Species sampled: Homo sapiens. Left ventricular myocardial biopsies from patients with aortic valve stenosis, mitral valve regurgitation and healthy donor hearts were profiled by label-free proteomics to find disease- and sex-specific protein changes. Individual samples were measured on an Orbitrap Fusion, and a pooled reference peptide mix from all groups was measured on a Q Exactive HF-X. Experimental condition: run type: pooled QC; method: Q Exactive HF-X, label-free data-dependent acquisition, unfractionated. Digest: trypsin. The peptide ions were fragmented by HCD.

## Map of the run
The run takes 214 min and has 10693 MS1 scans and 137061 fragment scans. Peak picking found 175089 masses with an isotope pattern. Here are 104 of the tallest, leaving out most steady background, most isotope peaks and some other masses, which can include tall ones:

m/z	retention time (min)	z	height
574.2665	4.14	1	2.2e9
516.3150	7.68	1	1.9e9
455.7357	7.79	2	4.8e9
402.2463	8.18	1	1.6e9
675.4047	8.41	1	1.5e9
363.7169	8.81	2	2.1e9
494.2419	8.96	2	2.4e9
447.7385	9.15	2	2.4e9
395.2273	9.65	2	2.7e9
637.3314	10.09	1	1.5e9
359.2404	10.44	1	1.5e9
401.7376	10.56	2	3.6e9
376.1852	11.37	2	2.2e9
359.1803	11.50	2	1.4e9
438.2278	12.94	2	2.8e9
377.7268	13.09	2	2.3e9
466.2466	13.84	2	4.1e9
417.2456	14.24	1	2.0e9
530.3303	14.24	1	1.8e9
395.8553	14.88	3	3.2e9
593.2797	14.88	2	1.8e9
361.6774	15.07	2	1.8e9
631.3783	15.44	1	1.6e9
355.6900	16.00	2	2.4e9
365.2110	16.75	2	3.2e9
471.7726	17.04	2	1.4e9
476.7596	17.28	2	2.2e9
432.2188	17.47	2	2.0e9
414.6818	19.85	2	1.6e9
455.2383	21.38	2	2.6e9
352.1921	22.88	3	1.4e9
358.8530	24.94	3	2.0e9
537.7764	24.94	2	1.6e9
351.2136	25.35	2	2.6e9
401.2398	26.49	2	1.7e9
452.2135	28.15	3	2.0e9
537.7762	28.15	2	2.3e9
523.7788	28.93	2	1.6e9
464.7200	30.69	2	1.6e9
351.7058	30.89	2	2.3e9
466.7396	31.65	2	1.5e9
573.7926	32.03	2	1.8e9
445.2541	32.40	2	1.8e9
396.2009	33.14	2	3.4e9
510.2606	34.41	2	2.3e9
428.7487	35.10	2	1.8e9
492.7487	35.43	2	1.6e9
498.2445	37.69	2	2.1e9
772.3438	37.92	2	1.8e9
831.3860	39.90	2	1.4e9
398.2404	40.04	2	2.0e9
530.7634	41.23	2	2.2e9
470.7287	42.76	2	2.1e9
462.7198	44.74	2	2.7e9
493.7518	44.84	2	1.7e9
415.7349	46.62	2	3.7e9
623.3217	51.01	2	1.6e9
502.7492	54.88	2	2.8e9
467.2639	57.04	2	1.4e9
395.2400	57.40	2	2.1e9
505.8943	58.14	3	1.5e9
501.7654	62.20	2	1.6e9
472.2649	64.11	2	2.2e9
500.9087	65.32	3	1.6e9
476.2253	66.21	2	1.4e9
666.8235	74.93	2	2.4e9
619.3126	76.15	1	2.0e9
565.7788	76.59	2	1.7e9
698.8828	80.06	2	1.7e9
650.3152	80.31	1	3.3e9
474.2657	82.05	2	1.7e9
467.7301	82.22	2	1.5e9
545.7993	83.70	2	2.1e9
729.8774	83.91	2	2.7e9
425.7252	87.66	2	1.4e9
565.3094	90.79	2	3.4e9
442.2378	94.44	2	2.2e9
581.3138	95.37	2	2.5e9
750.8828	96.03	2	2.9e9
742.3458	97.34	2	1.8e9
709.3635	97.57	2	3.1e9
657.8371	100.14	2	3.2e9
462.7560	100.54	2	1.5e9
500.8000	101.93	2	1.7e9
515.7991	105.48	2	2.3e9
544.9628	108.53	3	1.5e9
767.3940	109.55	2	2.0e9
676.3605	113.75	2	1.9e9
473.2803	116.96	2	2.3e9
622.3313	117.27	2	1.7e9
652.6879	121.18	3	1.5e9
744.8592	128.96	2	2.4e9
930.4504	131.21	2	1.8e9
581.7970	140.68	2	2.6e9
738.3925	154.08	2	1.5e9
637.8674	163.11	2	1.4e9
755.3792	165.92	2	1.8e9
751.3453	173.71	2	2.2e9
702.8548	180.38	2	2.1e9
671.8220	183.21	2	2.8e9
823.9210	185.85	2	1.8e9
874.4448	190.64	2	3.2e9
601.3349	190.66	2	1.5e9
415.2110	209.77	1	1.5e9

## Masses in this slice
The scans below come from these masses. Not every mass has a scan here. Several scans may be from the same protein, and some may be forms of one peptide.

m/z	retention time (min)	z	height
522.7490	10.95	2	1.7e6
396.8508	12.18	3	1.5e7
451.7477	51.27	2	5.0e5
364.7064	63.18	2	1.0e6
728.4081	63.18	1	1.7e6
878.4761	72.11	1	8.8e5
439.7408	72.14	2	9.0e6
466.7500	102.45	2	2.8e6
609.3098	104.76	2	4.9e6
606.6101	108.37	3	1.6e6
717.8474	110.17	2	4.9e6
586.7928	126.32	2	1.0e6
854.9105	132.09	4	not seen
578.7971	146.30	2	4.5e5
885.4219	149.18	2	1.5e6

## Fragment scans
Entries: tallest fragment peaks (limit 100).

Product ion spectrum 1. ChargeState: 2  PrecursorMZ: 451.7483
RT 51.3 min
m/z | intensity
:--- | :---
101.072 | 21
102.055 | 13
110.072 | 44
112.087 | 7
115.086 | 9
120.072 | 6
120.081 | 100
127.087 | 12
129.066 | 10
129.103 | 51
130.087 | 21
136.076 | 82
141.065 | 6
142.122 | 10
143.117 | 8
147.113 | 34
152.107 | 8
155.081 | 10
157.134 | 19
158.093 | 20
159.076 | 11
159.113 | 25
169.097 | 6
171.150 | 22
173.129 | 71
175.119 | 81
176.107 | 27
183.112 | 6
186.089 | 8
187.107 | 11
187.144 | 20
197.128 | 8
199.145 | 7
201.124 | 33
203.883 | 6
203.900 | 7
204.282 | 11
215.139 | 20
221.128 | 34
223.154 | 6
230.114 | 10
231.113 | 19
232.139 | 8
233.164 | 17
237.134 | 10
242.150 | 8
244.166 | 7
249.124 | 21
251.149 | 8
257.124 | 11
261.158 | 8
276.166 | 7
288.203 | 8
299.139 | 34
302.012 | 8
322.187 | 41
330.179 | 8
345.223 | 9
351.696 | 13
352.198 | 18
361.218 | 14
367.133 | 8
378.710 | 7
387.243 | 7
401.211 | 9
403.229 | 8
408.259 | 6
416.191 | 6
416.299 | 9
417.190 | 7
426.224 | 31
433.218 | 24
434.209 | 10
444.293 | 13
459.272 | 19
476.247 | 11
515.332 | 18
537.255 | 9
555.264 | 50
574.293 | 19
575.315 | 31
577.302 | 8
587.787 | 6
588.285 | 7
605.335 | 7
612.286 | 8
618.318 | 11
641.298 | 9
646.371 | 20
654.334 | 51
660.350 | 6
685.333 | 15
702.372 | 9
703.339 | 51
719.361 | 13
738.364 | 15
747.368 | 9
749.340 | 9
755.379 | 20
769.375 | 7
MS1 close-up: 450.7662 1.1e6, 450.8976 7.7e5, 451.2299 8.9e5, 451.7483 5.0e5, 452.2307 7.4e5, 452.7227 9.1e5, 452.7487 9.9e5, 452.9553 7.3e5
Labelled peaks:
y1 +R 175.119
y2 +G 232.139
y3 +L 345.223
y4 +V 444.293
y5 +A 515.332
y6 +M 646.371
b2 +AG 129.066
b3 +Q 257.124
y1-17 158.093
b7-17 654.334
a2 101.072
imm. R-17 112.087
Best candidate: AGQMAVLGR (0.90)

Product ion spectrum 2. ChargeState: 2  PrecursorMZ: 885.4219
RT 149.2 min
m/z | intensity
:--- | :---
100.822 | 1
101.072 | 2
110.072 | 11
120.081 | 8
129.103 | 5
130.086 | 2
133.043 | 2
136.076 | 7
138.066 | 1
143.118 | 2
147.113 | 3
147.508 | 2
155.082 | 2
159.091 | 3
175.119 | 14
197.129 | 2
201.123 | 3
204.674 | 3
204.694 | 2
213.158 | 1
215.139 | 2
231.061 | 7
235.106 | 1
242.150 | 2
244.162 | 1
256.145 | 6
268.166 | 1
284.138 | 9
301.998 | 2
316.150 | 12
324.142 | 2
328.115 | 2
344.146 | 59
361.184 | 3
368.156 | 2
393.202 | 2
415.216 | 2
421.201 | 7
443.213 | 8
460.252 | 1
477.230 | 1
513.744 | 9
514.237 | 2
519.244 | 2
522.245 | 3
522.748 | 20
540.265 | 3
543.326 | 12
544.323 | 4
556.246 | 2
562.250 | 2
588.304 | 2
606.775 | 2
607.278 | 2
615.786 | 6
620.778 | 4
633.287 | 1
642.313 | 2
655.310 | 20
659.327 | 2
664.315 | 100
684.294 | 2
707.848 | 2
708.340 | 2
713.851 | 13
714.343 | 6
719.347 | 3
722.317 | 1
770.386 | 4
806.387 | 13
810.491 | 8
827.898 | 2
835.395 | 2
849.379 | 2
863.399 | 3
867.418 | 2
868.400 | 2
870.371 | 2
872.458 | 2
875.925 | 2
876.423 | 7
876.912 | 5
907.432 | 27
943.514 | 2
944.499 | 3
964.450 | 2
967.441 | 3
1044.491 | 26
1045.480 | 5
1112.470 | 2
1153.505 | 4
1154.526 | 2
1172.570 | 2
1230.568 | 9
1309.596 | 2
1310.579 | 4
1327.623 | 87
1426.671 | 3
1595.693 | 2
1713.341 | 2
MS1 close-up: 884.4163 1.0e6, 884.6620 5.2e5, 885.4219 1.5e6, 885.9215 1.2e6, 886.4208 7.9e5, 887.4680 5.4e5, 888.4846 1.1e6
Labelled peaks:
y1 +R 175.119
y3 +AD 361.184
y4 +V 460.252
y5 +Q 588.304
y6 +M 719.347
y7 +S 806.387
y8 +T 907.432
y9 +H 1044.491
y9^2+ 522.748
y10 +W 1230.568
y10^2+ 615.786
y11 +P 1327.623
y11^2+ 664.315
y12 +V 1426.671
y12^2+ 713.851
y13^2+ +I 770.386
y14^2+ +D 827.898
b2 +DD 231.061
b3 +I 344.146
b4 +V 443.213
b5 +P 540.265
b7 +WH 863.399
b8 +T 964.450
b11 +SMQ 1310.579
b14 +VAD 1595.693
y9-18^2+ 513.744
y9-17^2+ 514.237
y10-18^2+ 606.775
y10-17^2+ 607.278
y11-18 1309.596
y11-18^2+ 655.310
b5-18 522.245
b6-18 708.340
a3 316.150
a4 415.216
parent-18^2+ 876.423
parent-17^2+ 876.912
int VP 197.129
int IV 213.158
int PW-28 256.145
int PW 284.138
int WH 324.142
int PWH 421.201
imm. Q 101.072
imm. H 110.072
imm. W 159.091
Best candidate: DDIVPWHTSMQVADR (0.99)

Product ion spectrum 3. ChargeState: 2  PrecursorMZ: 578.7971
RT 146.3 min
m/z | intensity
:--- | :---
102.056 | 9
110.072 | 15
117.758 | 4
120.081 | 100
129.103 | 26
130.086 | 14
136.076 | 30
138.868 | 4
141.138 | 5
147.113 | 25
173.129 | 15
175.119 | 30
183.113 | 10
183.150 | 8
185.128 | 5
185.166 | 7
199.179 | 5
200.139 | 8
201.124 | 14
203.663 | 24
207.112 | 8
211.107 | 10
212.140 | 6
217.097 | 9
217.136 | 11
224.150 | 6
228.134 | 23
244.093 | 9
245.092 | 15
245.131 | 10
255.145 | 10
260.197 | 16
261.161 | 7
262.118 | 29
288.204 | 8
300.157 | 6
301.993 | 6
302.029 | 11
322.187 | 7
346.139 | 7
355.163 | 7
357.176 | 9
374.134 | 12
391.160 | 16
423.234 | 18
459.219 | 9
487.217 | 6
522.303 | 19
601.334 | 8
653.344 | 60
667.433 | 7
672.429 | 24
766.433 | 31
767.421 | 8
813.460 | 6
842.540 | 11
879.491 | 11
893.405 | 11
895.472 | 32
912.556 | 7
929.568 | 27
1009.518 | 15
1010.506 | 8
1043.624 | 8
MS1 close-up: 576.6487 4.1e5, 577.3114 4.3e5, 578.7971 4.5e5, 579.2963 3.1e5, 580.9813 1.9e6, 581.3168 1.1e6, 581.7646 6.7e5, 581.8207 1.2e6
Labelled peaks:
y1 +R 175.119
y2 +F 322.187
y3 +T 423.234
y4 +V 522.303
y5 +M 653.344
y6 +L 766.433
y7 +E 895.472
y8 +N 1009.518
b2 +FN 262.118
b3 +E 391.160
b2-17 245.092
b3-17 374.134
b4-17 487.217
int VT-28 173.129
int VT-18 183.113
int VT 201.124
int LM-28 217.136
int NE 244.093
int LM 245.131
int NEL 357.176
imm. E 102.056
imm. F 120.081
Best candidate: FNELMVTFR (0.99)

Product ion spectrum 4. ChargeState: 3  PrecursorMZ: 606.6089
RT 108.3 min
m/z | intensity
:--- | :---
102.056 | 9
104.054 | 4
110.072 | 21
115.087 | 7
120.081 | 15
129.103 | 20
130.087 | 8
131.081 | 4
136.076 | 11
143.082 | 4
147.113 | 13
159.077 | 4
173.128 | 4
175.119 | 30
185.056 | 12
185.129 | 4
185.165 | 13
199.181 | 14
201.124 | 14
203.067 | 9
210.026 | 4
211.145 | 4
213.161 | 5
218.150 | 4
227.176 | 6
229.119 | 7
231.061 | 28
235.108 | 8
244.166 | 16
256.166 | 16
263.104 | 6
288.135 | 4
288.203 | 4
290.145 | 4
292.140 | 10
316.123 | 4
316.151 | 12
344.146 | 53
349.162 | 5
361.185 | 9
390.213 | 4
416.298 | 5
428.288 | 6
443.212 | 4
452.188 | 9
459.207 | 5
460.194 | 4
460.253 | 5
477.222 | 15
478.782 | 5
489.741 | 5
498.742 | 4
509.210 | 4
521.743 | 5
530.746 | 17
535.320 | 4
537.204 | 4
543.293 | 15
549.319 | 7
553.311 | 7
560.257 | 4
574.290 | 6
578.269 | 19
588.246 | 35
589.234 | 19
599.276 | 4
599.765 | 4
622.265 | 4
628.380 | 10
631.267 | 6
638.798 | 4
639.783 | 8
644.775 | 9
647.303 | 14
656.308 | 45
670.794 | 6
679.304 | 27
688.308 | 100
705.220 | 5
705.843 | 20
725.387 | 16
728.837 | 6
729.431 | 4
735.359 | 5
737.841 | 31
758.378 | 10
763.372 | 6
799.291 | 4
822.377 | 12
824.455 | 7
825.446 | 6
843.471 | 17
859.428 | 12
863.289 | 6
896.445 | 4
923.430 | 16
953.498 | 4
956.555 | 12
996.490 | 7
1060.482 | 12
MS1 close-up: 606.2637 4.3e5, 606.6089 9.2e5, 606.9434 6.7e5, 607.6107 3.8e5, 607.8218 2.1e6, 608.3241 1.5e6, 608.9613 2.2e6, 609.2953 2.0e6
Relative to scan 2, the neutral mass is about 47.98 Da heavier. Recurring here: that scan's b2, b3, b4, y1, y3 and y4. Moved by the same mass, divided by the ion's charge: scan 2's y10^2+ to 639.783, y11^2+ to 688.308, y12^2+ to 737.841.
Labelled peaks:
y1 +R 175.119
y2 +D 290.145
y3 +A 361.185
y4 +V 460.253
y7 +SM(ox)Q 822.377
y8 +T 923.430
y9 +H 1060.482
y9^2+ 530.746
y10^2+ +W(diox) 639.783
y11^2+ +P 688.308
y12^2+ +V 737.841
b2 +DD 231.061
b3 +I 344.146
b4 +V 443.212
y7-64 758.378
y8-64 859.428
y9-64 996.490
y9-18^2+ 521.743
y10-17^2+ 631.267
y11-64^2+ 656.308
y11-18^2+ 679.304
y12-64^2+ 705.843
y12-18^2+ 728.837
a2 203.067
a3 316.151
imm. M 104.054
imm. H 110.072
Best candidate: DDIVPW(diox)HTSM(ox)QVADR (0.90)

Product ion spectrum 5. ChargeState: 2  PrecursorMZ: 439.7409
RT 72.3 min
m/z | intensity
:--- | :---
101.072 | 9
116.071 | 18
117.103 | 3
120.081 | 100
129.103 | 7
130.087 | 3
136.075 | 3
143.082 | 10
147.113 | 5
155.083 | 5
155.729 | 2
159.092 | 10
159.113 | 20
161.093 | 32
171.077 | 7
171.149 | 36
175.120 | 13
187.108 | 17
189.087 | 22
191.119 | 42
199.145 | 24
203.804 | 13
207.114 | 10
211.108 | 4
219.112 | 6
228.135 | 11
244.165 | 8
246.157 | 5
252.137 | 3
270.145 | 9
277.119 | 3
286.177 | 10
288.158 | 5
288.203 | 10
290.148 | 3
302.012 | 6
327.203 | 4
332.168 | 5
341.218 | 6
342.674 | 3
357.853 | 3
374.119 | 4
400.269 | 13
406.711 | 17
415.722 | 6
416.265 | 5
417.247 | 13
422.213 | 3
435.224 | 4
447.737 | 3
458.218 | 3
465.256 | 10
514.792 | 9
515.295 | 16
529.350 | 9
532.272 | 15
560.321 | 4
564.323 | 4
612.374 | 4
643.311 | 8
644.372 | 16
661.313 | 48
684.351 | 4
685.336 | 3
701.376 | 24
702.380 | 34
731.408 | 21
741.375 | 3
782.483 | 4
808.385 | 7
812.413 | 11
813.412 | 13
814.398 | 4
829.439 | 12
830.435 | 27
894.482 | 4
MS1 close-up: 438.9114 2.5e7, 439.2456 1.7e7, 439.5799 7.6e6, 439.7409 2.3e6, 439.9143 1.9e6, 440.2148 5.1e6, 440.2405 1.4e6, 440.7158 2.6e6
Labelled peaks:
y1 +R 175.120
y2 +I 288.203
y3 +Q 416.265
y4 +I 529.350
y5 +D 644.372
y6 +S 731.408
a2 207.114
imm. Q 101.072
imm. F 120.081
Best candidate: FSDIQIR (0.90)
Looks chimeric with: TSVVVQWDRPK (3+), giving y1 147.113, b2 189.087, y2 244.165, b3 288.158, y3 400.269, y4 515.295, y5 701.376, y6 829.439

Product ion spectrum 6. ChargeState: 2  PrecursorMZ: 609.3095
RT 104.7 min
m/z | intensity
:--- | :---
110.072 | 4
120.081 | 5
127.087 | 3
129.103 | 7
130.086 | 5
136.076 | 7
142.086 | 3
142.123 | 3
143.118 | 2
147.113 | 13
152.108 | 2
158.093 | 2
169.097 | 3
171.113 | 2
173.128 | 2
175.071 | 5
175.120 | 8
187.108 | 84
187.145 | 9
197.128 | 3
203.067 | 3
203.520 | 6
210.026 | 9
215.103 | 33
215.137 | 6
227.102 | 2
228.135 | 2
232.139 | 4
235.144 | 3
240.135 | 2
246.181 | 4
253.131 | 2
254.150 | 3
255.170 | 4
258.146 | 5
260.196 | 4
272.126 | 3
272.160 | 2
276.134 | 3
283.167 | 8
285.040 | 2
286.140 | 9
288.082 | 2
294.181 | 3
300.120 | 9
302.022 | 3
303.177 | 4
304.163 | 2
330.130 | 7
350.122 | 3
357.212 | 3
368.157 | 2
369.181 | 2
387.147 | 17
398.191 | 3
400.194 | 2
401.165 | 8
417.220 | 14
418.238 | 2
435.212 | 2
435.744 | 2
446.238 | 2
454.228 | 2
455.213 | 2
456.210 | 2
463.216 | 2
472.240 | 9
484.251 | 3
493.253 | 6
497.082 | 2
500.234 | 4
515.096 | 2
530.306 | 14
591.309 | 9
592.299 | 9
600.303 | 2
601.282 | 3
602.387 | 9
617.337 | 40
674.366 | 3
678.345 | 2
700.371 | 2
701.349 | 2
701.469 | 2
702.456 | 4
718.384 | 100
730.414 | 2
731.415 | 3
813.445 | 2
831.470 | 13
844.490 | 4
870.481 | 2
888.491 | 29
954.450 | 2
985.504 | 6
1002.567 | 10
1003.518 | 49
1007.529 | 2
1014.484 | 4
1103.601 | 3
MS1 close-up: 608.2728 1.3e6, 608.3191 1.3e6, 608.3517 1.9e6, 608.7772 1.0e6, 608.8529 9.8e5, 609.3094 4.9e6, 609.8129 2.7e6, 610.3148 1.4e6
Labelled peaks: no assignments
Best candidate: unknown

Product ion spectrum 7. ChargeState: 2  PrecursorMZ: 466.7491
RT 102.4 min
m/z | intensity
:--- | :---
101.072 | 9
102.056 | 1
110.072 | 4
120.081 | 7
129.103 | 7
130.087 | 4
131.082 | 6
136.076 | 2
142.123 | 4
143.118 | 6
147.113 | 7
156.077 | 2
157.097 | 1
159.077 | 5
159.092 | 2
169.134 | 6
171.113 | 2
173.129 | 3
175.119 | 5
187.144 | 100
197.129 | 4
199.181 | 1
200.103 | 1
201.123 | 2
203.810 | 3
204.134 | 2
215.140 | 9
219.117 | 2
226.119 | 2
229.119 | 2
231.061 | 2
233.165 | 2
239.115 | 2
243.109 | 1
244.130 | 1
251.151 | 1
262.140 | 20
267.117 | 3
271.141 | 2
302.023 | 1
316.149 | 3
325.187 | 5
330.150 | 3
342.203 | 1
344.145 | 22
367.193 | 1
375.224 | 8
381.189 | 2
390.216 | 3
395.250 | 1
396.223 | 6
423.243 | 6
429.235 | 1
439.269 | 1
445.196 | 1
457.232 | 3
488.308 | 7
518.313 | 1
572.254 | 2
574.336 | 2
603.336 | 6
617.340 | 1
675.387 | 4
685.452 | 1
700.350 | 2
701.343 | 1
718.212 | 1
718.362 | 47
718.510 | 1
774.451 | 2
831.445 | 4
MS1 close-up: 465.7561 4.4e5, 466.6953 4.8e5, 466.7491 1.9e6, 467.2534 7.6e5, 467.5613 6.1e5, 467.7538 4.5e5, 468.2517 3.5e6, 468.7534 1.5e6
Labelled peaks:
y1 +K 147.113
y2 +D 262.140
y3 +I 375.224
y4 +L 488.308
y5 +D 603.336
y6 +D 718.362
y7 +I 831.445
b2 +TI 215.140
b4 +DD 445.196
y1-18 129.103
y1-17 130.087
y2-18 244.130
y6-18 700.350
y6-17 701.343
b2-18 197.129
a2 187.144
int ID-28 201.123
int ID 229.119
int DD 231.061
int DLI 342.203
int IDD 344.145
int IDDL 457.232
Best candidate: TIDDLIDK (0.99)

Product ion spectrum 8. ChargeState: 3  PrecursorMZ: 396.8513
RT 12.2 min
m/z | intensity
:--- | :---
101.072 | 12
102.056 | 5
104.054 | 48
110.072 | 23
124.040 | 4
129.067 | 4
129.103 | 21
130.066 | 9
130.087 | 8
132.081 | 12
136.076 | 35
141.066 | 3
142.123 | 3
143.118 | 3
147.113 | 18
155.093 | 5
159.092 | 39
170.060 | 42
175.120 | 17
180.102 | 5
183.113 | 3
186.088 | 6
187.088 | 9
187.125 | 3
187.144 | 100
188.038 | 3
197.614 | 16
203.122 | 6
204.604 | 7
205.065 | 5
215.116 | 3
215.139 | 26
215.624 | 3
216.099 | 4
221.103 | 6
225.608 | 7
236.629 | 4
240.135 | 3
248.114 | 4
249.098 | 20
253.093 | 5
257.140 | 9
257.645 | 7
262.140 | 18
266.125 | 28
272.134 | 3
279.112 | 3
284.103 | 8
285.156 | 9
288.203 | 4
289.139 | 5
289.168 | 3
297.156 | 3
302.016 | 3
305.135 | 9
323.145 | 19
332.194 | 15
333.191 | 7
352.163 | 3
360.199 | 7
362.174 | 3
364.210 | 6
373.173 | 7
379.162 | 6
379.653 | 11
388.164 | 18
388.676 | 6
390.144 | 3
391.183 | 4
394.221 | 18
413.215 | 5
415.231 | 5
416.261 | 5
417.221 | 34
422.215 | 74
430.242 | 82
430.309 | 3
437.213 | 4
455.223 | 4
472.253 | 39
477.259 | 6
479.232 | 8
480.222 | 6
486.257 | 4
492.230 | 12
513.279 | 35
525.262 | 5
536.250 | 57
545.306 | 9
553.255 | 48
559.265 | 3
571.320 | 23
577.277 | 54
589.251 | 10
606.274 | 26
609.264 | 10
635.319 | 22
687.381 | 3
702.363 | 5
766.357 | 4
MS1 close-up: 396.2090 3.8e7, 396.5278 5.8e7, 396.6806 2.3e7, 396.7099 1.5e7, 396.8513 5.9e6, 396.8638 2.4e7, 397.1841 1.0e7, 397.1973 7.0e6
Labelled peaks:
y1 +R 175.120
y3 +AN 360.199
y4 +G 417.221
y7 +GEY 766.357
b3 +VDH 352.163
b5 +AG 480.222
b6 +E 609.264
b6^2+ 305.135
y2-17 272.134
imm. E 102.056
imm. H 110.072
imm. Y 136.076
Best candidate: VDHAGEYGANR (0.75)

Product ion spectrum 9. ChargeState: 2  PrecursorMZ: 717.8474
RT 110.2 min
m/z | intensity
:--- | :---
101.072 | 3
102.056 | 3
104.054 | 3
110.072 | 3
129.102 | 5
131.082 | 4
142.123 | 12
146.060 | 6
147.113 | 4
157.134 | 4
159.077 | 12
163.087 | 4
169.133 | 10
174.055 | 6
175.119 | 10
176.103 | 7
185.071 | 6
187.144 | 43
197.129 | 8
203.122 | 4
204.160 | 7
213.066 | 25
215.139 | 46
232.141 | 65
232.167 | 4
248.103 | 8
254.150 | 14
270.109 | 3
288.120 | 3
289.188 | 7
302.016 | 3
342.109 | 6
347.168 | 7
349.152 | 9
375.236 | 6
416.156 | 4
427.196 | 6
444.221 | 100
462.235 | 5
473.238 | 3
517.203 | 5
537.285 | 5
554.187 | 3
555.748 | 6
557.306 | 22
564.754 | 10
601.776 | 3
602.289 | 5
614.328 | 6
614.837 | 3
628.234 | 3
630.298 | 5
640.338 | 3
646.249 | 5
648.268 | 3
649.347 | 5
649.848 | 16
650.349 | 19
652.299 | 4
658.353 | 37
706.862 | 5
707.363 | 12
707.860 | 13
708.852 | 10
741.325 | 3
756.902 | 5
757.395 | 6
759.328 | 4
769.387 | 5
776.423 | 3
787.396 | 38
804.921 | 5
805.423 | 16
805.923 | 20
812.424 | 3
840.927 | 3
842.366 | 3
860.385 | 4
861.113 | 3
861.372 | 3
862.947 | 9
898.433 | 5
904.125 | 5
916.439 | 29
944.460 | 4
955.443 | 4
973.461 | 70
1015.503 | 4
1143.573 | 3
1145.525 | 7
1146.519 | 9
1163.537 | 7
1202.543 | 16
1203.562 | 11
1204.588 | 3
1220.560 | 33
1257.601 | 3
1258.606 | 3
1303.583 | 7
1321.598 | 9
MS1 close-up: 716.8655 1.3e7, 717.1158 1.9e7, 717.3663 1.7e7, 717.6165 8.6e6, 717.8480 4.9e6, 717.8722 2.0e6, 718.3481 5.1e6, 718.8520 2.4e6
Labelled peaks:
y1 +R 175.119
y2 +G 232.141
y3 +D 347.168
y4 +P 444.221
y5 +L 557.306
y6 +T 658.353
y7 +E 787.396
y8 +E 916.439
y9 +G 973.461
y10 +W(kyn) 1163.537
y11 +G 1220.560
y12 +T 1321.598
b2 +IT 215.139
b4 +GW(kyn) 462.235
b11 1203.562
y4-17 427.196
y6-18 640.338
y7-18 769.387
y8-18 898.433
y9-18 955.443
y10-18 1145.525
y10-17 1146.519
y11-18 1202.543
y11-18^2+ 601.776
y12-18 1303.583
y12-18^2+ 652.299
b2-18 197.129
b3-18 254.150
b7-18 759.328
b8-18 860.385
a2 187.144
int TG-28 131.082
int TG 159.077
int GW(kyn) 248.103
int PDG 270.109
int TGW(kyn) 349.152
imm. E 102.056
Best candidate: ITGW(kyn)GEETLPDGR (0.90)

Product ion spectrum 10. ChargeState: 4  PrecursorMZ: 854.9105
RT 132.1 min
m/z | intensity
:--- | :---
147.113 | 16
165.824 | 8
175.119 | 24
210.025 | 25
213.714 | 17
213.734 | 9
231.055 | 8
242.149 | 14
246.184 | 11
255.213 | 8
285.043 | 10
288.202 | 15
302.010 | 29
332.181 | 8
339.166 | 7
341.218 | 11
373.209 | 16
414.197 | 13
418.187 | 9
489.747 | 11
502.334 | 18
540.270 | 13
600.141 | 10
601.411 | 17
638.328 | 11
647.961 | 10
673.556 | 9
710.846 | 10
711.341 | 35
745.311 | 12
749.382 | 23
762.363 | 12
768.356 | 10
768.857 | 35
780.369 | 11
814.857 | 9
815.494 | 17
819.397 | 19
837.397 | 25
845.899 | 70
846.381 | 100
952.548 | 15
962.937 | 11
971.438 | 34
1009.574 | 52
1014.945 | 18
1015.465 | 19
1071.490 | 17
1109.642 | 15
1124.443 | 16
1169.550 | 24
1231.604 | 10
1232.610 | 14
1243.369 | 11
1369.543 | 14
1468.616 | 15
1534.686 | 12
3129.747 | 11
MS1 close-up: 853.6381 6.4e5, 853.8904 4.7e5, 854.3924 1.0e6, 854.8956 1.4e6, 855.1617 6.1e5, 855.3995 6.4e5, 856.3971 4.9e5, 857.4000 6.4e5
Labelled peaks:
y1 +R 175.119
y12^2+ 745.311
y16^2+ 971.438
y16^3+ 647.961
y17^2+ +S 1014.945
y18^2+ +L 1071.490
y20^2+ +PV 1169.550
b9^2+ 489.747
b10^2+ +T 540.270
b12^2+ +PV 638.328
y16-17^2+ 962.937
Best candidate: VSIHSLGHM(ox)TPVLSPQNLLSC(cam)DTHQQQGC(cam)R (0.35)

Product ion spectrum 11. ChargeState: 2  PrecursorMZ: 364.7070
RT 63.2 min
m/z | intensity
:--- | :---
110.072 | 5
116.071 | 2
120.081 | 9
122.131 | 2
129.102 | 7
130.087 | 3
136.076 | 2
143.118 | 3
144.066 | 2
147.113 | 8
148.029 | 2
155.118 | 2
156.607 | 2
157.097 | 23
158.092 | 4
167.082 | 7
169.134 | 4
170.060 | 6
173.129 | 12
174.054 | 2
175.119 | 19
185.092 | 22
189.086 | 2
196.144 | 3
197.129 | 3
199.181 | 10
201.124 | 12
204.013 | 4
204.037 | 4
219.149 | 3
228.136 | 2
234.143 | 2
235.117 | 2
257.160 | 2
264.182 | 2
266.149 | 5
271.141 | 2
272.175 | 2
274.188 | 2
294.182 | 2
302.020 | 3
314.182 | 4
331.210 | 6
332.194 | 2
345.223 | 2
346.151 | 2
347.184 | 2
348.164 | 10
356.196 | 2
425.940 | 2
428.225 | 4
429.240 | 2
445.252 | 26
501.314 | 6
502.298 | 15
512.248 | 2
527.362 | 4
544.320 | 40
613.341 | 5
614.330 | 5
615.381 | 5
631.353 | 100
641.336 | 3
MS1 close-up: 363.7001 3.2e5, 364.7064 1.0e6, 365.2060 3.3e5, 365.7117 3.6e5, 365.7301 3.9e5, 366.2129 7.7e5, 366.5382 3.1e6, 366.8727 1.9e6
Labelled peaks:
y1 +R 175.119
y2 +V 274.188
y3 +G 331.210
y4 +N 445.252
y5 +V 544.320
y6 +S 631.353
b2 +PS 185.092
y1-17 158.092
y2-17 257.160
y3-17 314.182
y4-17 428.225
y6-18 613.341
y6-17 614.330
b2-18 167.082
b3-18 266.149
a2 157.097
parent-17^2+ 356.196
int VNG 271.141
Best candidate: PSVNGVR (0.99)

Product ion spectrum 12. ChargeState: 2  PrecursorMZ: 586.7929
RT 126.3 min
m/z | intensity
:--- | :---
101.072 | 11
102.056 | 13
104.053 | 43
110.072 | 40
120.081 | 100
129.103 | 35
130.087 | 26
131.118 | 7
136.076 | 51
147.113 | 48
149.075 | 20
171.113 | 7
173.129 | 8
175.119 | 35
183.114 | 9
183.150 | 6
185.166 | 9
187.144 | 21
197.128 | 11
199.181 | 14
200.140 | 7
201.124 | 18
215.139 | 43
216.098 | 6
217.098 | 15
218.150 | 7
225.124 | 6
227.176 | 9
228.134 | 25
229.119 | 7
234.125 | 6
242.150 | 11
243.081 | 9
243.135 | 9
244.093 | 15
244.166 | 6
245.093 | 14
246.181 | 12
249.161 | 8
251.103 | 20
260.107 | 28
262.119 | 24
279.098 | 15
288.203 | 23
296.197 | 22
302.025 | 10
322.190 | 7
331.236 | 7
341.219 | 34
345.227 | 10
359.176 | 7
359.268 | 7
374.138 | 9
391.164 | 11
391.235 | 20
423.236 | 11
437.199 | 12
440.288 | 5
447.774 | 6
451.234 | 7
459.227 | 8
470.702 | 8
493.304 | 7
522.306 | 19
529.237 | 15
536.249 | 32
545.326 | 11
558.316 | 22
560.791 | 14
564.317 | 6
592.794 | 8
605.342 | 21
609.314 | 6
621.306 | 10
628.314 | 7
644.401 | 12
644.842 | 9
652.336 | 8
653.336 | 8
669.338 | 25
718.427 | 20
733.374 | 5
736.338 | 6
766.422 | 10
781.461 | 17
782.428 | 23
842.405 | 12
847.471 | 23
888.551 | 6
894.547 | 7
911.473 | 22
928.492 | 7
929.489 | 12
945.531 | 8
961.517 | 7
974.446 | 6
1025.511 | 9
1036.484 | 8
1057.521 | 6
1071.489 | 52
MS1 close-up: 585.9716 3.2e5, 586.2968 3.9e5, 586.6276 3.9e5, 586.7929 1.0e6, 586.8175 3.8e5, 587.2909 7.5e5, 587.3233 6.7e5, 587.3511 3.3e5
Compared with scan 3, the neutral mass is about 15.99 Da heavier. Recurring here: scan 3's b2, b3, y1, y2, y3 and y4. Moved by the same mass: that scan's y5 to 669.338, y6 to 782.428, y7 to 911.473, y8 to 1025.511.
Labelled peaks:
y1 +R 175.119
y2 +F 322.190
y3 +T 423.236
y4 +V 522.306
y5 +M(ox) 669.338
y6 +L 782.428
y7 +E 911.473
y8 +N 1025.511
b2 +FN 262.119
b3 +E 391.164
y5-64 605.342
y6-64 718.427
y7-64 847.471
y8-64 961.517
b2-17 245.093
b3-17 374.138
a2 234.125
imm. E 102.056
imm. M 104.053
imm. F 120.081
Best candidate: FNELM(ox)VTFR (0.99)

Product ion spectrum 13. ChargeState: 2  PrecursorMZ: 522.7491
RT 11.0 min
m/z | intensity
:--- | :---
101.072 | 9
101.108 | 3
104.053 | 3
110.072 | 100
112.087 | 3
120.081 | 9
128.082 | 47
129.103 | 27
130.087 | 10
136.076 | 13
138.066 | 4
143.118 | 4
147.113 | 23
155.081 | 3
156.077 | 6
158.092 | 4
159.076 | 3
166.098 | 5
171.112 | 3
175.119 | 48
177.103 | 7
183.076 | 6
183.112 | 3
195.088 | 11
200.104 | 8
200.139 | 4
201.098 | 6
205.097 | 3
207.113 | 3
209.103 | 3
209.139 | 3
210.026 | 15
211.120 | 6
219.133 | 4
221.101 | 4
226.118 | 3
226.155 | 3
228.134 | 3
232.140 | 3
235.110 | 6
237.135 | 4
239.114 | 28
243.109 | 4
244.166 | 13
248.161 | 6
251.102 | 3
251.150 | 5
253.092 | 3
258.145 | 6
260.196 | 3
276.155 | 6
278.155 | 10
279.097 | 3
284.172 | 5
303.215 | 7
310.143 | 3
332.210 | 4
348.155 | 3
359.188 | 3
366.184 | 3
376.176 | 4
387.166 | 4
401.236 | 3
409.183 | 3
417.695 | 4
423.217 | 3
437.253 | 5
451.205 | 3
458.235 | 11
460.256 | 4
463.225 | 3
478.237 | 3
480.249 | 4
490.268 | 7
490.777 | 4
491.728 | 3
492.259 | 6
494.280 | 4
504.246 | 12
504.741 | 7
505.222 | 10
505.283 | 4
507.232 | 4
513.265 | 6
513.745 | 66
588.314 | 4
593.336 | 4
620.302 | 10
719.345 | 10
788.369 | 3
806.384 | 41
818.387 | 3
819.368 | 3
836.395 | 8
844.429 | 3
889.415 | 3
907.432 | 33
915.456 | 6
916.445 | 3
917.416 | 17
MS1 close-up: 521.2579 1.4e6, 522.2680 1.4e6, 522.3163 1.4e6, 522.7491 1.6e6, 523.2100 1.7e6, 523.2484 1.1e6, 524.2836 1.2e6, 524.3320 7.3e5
Compared with scan 2, this peptide measures about 725.35 Da lighter. The peaks in common include scan 2's y1, y4, y5, y7 and y8.
Labelled peaks:
y1 +R 175.119
y4 +VAD 460.256
y5 +Q 588.314
y7 +SM 806.384
y8 +T 907.432
b2 +HT 239.114
y1-17 158.092
y7-18 788.369
y8-18 889.415
b2-18 221.101
a2 211.120
parent-18^2+ 513.745
int VA-28 143.118
int VA 171.112
int QV-28 200.139
int QV 228.134
imm. Q 101.072
imm. M 104.053
imm. H 110.072
imm. R-17 112.087
Best candidate: HTSMQVADR (0.99)

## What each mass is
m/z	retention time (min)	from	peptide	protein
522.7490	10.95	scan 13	HTSMQVADR	ABHD10
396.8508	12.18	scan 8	VDHAGEYGANR (uncertain)	COQ7, if the peptide is right
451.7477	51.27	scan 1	AGQMAVLGR	COQ7
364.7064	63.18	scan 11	PSVNGVR	MTHFD1
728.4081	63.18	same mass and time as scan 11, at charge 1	PSVNGVR	MTHFD1
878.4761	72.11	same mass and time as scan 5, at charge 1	FSDIQIR	MTHFD1
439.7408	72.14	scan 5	FSDIQIR	MTHFD1
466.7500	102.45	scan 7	TIDDLIDK	ABHD10
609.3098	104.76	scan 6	unknown	-
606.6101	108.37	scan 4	DDIVPW(diox)HTSM(ox)QVADR	ABHD10
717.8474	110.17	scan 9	ITGW(kyn)GEETLPDGR	TINAGL1
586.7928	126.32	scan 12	FNELM(ox)VTFR	COQ7
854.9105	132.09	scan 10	VSIHSLGHM(ox)TPVLSPQNLLSC(cam)DTHQQQGC(cam)R (only a guess)	TINAGL1, if the peptide is right
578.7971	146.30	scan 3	FNELMVTFR	COQ7
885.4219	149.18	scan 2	DDIVPWHTSMQVADR	ABHD10

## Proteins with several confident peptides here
- Scans 1, 3 and 12: 2 peptides of NADPH-dependent 3-demethoxyubiquinone 3-hydroxylase, mitochondrial (COQ7, Q99807). These scans cover residues 68-76 and 97-105 of its 217 residues. Scan 8 may belong here too.
- Scans 2, 4, 7 and 13: 3 peptides of Palmitoyl-protein thioesterase ABHD10, mitochondrial (ABHD10, Q9NUJ1). These scans cover residues 249-263 and 293-300 of its 306 residues.
- Scans 5 and 11: 2 peptides of C-1-tetrahydrofolate synthase, cytoplasmic (MTHFD1, P11586). These scans cover residues 481-487 and 489-495 of its 935 residues.